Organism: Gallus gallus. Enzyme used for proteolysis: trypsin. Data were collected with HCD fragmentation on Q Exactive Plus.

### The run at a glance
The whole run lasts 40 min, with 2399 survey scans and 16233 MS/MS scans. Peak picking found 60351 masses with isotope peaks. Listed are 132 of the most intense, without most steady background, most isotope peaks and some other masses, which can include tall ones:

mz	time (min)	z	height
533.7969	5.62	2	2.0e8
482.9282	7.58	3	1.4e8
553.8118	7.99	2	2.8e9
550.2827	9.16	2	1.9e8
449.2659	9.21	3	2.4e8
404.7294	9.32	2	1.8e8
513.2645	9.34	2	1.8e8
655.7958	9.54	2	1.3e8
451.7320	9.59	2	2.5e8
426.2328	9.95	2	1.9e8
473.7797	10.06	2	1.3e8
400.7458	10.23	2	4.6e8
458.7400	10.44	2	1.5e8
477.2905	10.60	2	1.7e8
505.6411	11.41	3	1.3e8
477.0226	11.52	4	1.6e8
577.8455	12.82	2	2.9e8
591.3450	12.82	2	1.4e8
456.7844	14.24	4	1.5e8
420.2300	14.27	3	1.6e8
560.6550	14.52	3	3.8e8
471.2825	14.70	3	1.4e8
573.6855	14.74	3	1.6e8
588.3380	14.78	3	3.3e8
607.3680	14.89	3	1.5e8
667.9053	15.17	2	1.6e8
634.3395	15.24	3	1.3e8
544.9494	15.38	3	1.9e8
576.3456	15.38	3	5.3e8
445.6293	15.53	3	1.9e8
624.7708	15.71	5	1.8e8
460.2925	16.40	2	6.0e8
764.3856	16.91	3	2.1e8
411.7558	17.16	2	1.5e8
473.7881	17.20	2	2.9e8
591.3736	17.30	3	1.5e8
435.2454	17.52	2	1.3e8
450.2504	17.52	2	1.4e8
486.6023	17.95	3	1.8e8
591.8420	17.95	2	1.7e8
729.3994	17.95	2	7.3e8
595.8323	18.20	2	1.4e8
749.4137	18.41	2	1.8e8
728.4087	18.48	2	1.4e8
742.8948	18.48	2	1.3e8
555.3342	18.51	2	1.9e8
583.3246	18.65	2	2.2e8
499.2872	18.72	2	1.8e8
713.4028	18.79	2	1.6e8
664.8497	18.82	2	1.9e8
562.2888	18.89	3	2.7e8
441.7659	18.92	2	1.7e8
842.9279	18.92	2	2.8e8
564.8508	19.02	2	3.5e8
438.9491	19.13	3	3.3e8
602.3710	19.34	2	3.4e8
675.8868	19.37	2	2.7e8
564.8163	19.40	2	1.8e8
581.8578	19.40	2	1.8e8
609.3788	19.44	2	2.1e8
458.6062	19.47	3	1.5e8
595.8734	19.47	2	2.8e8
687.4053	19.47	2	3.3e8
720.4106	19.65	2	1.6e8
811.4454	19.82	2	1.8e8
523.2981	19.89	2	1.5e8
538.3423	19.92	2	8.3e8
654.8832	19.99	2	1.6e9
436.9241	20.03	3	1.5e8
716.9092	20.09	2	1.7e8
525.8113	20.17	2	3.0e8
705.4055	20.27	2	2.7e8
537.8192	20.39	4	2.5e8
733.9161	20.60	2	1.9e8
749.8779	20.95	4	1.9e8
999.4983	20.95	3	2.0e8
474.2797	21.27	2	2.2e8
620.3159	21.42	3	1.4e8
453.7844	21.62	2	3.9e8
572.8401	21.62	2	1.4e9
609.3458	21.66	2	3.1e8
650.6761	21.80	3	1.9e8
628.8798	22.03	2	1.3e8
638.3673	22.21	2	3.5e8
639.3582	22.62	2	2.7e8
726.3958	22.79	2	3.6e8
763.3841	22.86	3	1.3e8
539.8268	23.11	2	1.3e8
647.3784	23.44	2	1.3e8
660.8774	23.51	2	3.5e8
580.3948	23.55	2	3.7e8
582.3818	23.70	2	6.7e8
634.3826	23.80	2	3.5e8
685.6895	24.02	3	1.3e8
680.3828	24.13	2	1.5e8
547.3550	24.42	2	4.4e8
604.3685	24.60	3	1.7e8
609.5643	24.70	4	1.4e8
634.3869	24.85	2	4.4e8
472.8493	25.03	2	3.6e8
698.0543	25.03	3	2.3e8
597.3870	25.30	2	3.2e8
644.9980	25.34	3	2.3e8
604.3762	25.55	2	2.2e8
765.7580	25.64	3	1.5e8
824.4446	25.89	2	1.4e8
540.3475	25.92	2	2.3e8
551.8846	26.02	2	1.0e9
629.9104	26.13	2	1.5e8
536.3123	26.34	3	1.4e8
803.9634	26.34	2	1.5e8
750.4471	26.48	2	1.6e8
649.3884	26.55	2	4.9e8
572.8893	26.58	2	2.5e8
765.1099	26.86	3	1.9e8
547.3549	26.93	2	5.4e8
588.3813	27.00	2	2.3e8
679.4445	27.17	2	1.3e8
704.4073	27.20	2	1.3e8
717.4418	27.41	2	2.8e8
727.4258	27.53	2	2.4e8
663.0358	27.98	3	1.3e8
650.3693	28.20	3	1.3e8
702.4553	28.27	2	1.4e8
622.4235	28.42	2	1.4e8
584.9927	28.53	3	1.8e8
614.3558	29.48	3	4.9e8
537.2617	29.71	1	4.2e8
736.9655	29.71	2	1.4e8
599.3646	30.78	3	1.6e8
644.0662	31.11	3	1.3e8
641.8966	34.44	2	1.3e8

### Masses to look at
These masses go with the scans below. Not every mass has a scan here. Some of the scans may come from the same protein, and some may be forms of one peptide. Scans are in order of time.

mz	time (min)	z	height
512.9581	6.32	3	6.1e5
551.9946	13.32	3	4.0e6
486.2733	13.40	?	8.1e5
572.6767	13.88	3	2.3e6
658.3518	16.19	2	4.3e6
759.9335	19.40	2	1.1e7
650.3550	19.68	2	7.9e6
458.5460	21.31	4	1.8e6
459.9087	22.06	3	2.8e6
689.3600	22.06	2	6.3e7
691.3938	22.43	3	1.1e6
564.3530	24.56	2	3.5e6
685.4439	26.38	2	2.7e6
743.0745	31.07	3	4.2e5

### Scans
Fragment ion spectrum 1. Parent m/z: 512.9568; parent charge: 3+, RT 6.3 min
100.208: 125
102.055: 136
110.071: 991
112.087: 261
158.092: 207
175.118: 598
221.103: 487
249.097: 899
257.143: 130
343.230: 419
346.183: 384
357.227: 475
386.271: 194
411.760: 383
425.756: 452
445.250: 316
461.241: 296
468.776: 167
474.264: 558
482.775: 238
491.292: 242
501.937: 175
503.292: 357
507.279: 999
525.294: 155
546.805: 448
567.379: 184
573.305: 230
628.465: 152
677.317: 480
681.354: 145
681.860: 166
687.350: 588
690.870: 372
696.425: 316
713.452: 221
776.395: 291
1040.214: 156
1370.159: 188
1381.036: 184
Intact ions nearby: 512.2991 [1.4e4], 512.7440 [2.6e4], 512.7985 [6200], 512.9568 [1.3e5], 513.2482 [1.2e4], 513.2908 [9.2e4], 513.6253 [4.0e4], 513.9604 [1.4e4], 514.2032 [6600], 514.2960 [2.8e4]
First choice: (tmt)-RVVEHNQVGNR
Conf.: 99%
Source protein: Thymopoietin (TMPO, A0A8V0YNJ5)
Matched peaks:
ion	m/z
y(1)	175.118
y(3)	346.183
y(4)	445.250
y(5)	573.305
y(6)	687.350
b(1)	386.271
b(4)	713.452
b(4)++	357.227
b(5)++	425.756
b(6)++	482.775
b(7)++	546.805
y(1)-NH3	158.092
b(3)-NH3	567.379
b(4)-NH3	696.425
b(6)-NH3++	474.264
p-NH3+++	507.279
immonium E	102.055
immonium H	110.071
immonium R-NH3	112.087

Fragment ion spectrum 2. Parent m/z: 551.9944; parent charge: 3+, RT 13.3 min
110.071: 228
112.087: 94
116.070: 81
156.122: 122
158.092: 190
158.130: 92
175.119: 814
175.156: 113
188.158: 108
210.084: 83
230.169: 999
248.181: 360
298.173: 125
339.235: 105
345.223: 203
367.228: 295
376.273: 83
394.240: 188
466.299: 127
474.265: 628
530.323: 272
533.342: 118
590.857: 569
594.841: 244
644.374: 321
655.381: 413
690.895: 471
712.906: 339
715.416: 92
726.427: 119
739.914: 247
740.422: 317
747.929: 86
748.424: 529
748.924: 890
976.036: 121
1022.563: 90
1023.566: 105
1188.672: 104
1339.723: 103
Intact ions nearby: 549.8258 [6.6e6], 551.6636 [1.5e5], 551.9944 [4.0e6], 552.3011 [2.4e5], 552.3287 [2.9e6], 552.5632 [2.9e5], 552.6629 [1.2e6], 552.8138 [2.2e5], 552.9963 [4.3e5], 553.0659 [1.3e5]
First choice: (tmt)-HVELK(tmt)DEAVR
Conf.: 99%
Source protein: Atlastin-1 (ATL1, A0A1L1RNI5)
Matched peaks:
ion	m/z
y(1)	175.119
y(3)	345.223
y(4)	474.265
y(7)++	530.323
y(8)	1188.672
y(8)++	594.841
y(9)++	644.374
b(1)	367.228
b(2)	466.299
b(3)++	298.173
b(5)++	533.342
b(6)++	590.857
b(7)++	655.381
b(8)++	690.895
b(9)++	740.422
y(1)-NH3	158.092
a(1)	339.235
int(ELK(tmt)D)	715.416
immonium H	110.071
immonium R-NH3	112.087
intact tag	230.169

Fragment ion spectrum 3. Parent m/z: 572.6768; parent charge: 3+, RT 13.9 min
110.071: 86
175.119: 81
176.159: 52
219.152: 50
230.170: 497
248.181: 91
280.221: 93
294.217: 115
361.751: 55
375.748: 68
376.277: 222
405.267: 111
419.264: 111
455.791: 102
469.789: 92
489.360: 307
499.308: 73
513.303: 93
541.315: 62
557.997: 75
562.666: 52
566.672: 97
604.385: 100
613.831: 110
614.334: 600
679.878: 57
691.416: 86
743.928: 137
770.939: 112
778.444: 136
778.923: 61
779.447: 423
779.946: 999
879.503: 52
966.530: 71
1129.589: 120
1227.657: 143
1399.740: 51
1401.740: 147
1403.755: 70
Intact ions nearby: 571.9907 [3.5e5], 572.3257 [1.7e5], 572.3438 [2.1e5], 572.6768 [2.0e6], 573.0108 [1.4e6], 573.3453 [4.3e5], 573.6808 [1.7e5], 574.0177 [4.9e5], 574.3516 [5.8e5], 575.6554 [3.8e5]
First choice: (tmt)-K(tmt)YSTSSDIK(tmt)
Conf.: 99%
Source protein: Thymopoietin (TMPO, A0A8V0YNJ5)
Matched peaks:
ion	m/z
y(1)	376.277
y(2)	489.360
y(3)	604.385
y(4)	691.416
y(5)	778.444
y(6)	879.503
y(7)	966.530
y(8)	1129.589
b(1)++	294.217
b(2)++	375.748
b(3)++	419.264
b(4)++	469.789
b(5)++	513.303
b(7)	1227.657
b(7)++	614.334
p-H2O+++	566.672
intact tag	230.170

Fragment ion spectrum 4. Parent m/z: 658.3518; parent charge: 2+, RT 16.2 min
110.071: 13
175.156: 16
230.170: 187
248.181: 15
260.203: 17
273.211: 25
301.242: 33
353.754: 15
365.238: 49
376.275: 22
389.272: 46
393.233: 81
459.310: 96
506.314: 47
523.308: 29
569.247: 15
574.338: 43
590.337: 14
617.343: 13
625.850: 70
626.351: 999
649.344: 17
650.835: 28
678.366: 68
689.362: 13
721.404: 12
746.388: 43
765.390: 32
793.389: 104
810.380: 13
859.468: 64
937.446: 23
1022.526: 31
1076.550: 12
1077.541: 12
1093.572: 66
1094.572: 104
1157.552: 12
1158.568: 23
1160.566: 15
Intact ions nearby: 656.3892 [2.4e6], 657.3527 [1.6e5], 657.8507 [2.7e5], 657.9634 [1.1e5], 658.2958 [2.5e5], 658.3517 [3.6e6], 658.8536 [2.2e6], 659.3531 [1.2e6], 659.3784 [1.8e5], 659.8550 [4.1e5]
First choice: (tmt)-YLGDDM(ox)K(tmt)
Conf.: 99%
Source protein: Dolichyl-diphosphooligosaccharide--protein glycosyltransferase subunit STT3B (STT3B, E1BTD5)
Matched peaks:
ion	m/z
y(1)	376.275
y(2)	523.308
y(5)	810.380
b(1)	393.233
b(2)	506.314
b(4)	678.366
b(5)	793.389
y(2)-CH4SO	459.310
y(3)-CH4SO	574.338
y(4)-CH4SO	689.362
y(5)-CH4SO	746.388
y(6)-CH4SO	859.468
a(1)	365.238
a(5)	765.390
p-CH4SO++	626.351
p-H2O++	649.344
intact tag	230.170

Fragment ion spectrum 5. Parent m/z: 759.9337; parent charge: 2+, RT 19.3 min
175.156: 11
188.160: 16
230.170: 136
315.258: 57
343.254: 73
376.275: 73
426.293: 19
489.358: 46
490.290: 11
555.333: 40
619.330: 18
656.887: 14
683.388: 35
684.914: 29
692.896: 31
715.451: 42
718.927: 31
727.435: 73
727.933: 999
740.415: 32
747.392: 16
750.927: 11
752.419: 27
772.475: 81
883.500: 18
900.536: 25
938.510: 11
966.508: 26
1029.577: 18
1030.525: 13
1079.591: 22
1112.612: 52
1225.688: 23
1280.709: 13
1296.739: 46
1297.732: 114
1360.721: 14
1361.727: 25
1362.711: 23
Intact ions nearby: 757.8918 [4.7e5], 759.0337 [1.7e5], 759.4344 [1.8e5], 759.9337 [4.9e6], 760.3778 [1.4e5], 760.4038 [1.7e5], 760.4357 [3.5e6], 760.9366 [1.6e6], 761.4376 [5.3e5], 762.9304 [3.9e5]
First choice: (tmt)-LM(ox)EQGPELK(tmt)
Conf.: 99%
Source protein: Thymopoietin (TMPO, A0A8V0YNJ5)
Matched peaks:
ion	m/z
y(1)	376.275
y(2)	489.358
y(4)	715.451
y(5)	772.475
y(6)	900.536
y(7)	1029.577
b(1)	343.254
b(2)	490.290
b(3)	619.330
b(4)	747.392
y(6)-NH3	883.500
y(8)-CH4SO	1112.612
b(2)-CH4SO	426.293
b(3)-CH4SO	555.333
b(4)-CH4SO	683.388
b(5)-CH4SO	740.415
b(7)-CH4SO	966.508
b(8)-CH4SO	1079.591
a(1)	315.258
p-CH4SO++	727.933
p-H2O++	750.927
intact tag	230.170

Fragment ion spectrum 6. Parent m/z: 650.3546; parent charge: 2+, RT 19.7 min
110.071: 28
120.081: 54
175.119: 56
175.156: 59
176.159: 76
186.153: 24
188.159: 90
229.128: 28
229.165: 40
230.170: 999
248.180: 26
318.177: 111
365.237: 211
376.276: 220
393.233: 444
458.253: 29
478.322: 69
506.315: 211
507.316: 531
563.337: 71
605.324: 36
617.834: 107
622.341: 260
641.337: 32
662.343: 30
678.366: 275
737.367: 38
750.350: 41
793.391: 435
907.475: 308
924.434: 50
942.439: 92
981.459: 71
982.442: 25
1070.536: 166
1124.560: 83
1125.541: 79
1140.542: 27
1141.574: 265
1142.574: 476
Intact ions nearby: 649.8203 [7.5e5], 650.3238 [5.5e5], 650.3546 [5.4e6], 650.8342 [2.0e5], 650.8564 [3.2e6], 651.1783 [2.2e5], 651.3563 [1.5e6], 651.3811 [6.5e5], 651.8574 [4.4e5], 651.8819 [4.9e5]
Compared with scan 4, the neutral mass is about 15.99 Da lighter. Recurring here: that scan's b(1), b(2), b(4), b(5) and y(1). Moved by the same mass: scan 4's y(2) to 507.316.
First choice: (tmt)-YLGDDMK(tmt)
Conf.: 99%
Source protein: Dolichyl-diphosphooligosaccharide--protein glycosyltransferase subunit STT3B (STT3B, E1BTD5)
Matched peaks:
ion	m/z
y(1)	376.276
y(2)	507.316
y(3)	622.341
y(4)	737.367
y(6)	907.475
b(1)	393.233
b(2)	506.315
b(3)	563.337
b(4)	678.366
b(5)	793.391
b(6)	924.434
a(1)	365.237
a(2)	478.322
intact tag	230.170

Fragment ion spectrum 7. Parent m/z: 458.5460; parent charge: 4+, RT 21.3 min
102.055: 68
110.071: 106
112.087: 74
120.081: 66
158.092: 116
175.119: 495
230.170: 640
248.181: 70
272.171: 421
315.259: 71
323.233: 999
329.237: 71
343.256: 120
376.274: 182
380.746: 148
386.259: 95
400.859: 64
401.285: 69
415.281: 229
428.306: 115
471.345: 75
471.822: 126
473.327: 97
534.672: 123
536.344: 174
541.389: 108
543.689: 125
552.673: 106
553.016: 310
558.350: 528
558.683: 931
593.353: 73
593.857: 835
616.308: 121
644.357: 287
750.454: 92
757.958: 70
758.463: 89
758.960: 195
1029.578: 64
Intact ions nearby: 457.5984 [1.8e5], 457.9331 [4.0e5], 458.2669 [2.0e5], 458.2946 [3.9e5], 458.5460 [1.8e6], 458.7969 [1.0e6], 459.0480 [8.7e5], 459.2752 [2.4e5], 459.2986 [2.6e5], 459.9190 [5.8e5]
First choice: (tmt)-IK(tmt)ELEDLK(tmt)R
Conf.: 99%
Source protein: Coiled-coil domain containing 186 (CCDC186, A0A8V0ZN75)
Matched peaks:
ion	m/z
y(1)	175.119
y(3)++	323.233
y(4)++	380.746
b(1)	343.256
b(3)++	415.281
b(4)++	471.822
b(5)++	536.344
b(6)++	593.857
b(8)+++	553.016
y(1)-NH3	158.092
a(1)	315.259
int(LK(tmt))	471.345
immonium E	102.055
immonium R-NH3	112.087
intact tag	230.170

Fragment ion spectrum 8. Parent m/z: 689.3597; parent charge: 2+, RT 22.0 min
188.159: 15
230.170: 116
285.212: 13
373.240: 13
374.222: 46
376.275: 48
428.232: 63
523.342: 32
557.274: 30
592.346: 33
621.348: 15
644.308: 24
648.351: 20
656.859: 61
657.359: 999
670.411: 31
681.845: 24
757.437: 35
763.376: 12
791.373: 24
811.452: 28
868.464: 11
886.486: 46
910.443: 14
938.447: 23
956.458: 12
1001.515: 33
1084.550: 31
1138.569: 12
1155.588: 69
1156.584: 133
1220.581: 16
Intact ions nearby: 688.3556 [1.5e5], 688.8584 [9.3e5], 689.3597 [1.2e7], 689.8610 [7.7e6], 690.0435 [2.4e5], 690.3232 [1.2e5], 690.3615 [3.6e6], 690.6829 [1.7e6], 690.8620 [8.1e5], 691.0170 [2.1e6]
First choice: (tmt)-M(ox)DESFFK(tmt)
Conf.: 90%
Source protein: Thymopoietin (TMPO, A0A8V0YNJ5)
Matched peaks:
ion	m/z
y(1)	376.275
y(2)	523.342
y(3)	670.411
y(4)	757.437
y(5)	886.486
y(6)	1001.515
b(2)-CH4SO	428.232
b(3)-CH4SO	557.274
b(4)-CH4SO	644.308
b(5)-CH4SO	791.373
b(6)-CH4SO	938.447
p-CH4SO++	657.359
intact tag	230.170

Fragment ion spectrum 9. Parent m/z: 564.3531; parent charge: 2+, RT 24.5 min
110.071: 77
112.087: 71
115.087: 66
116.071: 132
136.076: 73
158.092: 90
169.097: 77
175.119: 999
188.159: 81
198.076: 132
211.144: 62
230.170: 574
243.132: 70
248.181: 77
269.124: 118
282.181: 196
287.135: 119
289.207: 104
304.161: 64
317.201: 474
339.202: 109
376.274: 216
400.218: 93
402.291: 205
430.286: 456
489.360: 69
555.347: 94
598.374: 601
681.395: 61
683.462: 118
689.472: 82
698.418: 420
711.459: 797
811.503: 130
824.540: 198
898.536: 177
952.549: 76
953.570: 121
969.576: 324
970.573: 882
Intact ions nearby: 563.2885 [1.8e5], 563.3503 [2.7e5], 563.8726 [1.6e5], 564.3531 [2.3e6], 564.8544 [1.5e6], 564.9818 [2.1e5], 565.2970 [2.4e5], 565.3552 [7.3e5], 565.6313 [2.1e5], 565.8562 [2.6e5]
First choice: (tmt)-SLPALIER
Conf.: 99%
Source protein: NSL1, MIS12 kinetochore complex component (Nsl1/DC31, Q1T766)
Matched peaks:
ion	m/z
y(1)	175.119
y(2)	304.161
y(6)	698.418
y(7)	811.503
b(1)	317.201
b(2)	430.286
b(4)	598.374
b(5)	711.459
b(6)	824.540
y(1)-NH3	158.092
y(2)-NH3	287.135
y(3)-NH3	400.218
y(6)-NH3	681.395
a(1)	289.207
a(2)	402.291
a(5)	683.462
p-H2O++	555.347
int(PA)	169.097
int(LP)	211.144
int(IE)	243.132
int(LPA)	282.181
immonium R-NH3	112.087
intact tag	230.170

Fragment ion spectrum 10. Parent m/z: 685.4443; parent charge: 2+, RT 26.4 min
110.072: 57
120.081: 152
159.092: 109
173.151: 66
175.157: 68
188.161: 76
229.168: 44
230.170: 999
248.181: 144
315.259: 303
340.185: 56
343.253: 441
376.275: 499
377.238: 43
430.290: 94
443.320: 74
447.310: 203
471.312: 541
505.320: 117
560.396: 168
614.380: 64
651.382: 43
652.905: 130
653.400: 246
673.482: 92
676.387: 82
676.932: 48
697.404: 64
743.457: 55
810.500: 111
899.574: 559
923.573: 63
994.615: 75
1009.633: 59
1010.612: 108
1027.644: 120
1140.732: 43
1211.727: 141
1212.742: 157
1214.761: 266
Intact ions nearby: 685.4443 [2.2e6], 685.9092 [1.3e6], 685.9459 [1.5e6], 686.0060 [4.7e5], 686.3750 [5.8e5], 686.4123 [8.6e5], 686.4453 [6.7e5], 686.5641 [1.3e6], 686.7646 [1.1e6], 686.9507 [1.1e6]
First choice: (tmt)-IQPELLAK(tmt)
Conf.: 99%
Source protein: Core histone macro-H2A (MACROH2A2, E1BR08)
Matched peaks:
ion	m/z
y(1)	376.275
y(2)	447.310
y(3)	560.396
y(4)	673.482
y(6)	899.574
y(7)	1027.644
b(1)	343.253
b(2)	471.312
b(4)	697.404
b(5)	810.500
b(6)	923.573
b(7)	994.615
y(2)-NH3	430.290
y(7)-H2O	1009.633
y(7)-NH3	1010.612
y(7)-H2O++	505.320
a(1)	315.259
a(2)	443.320
p-NH3++	676.932
int(PEL)	340.185
intact tag	230.170

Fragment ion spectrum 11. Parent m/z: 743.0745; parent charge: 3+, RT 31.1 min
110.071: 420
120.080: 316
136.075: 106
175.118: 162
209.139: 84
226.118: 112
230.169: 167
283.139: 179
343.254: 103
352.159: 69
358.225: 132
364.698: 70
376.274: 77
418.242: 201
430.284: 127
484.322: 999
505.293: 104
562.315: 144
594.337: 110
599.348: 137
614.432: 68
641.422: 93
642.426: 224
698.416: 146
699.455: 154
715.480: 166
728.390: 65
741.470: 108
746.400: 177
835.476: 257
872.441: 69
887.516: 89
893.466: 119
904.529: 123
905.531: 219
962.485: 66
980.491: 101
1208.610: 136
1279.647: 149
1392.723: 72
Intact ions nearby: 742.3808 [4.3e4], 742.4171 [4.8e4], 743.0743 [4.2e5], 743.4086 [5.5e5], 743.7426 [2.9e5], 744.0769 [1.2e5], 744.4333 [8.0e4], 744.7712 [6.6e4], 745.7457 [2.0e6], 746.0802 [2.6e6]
First choice: (tmt)-QFGPSFSLDAIHVDPVIR
Conf.: 99%
Source protein: NLR family member X1 (NLRX1, A0A8V0ZYD5)
Matched peaks:
ion	m/z
y(1)	175.118
y(4)	484.322
y(5)	599.348
y(6)	698.416
y(7)	835.476
y(7)++	418.242
b(1)	358.225
b(2)	505.293
b(3)	562.315
b(5)	746.400
b(6)	893.466
b(7)	980.491
b(9)	1208.610
b(10)	1279.647
b(11)	1392.723
b(14)++	872.441
b(5)-H2O	728.390
b(7)-H2O	962.485
int(HVD)	352.159
immonium H	110.071
immonium F	120.080
intact tag	230.169

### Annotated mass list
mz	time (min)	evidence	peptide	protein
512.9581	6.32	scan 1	(tmt)-RVVEHNQVGNR	TMPO
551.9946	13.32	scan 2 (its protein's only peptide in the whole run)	(tmt)-HVELK(tmt)DEAVR	ATL1 (rests on one peptide)
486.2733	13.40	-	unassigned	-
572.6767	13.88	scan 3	(tmt)-K(tmt)YSTSSDIK(tmt)	TMPO
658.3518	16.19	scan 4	(tmt)-YLGDDM(ox)K(tmt)	STT3B
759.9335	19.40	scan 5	(tmt)-LM(ox)EQGPELK(tmt)	TMPO
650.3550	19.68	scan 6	(tmt)-YLGDDMK(tmt)	STT3B
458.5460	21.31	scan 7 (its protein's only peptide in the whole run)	(tmt)-IK(tmt)ELEDLK(tmt)R	CCDC186 (rests on one peptide)
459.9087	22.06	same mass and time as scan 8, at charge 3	(tmt)-M(ox)DESFFK(tmt)	TMPO
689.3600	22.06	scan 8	(tmt)-M(ox)DESFFK(tmt)	TMPO
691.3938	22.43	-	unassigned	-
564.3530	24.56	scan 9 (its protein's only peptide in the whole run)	(tmt)-SLPALIER	Nsl1/DC31 (rests on one peptide)
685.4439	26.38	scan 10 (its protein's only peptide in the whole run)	(tmt)-IQPELLAK(tmt)	MACROH2A2 (rests on one peptide)
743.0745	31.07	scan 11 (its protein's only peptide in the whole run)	(tmt)-QFGPSFSLDAIHVDPVIR	NLRX1 (rests on one peptide)

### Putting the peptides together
- Scans 1, 3, 5 and 8: 4 peptides of Thymopoietin (TMPO, A0A8V0YNJ5). These scans cover residues 136-144, 203-213, 300-306 and 310-318 of its 374 residues.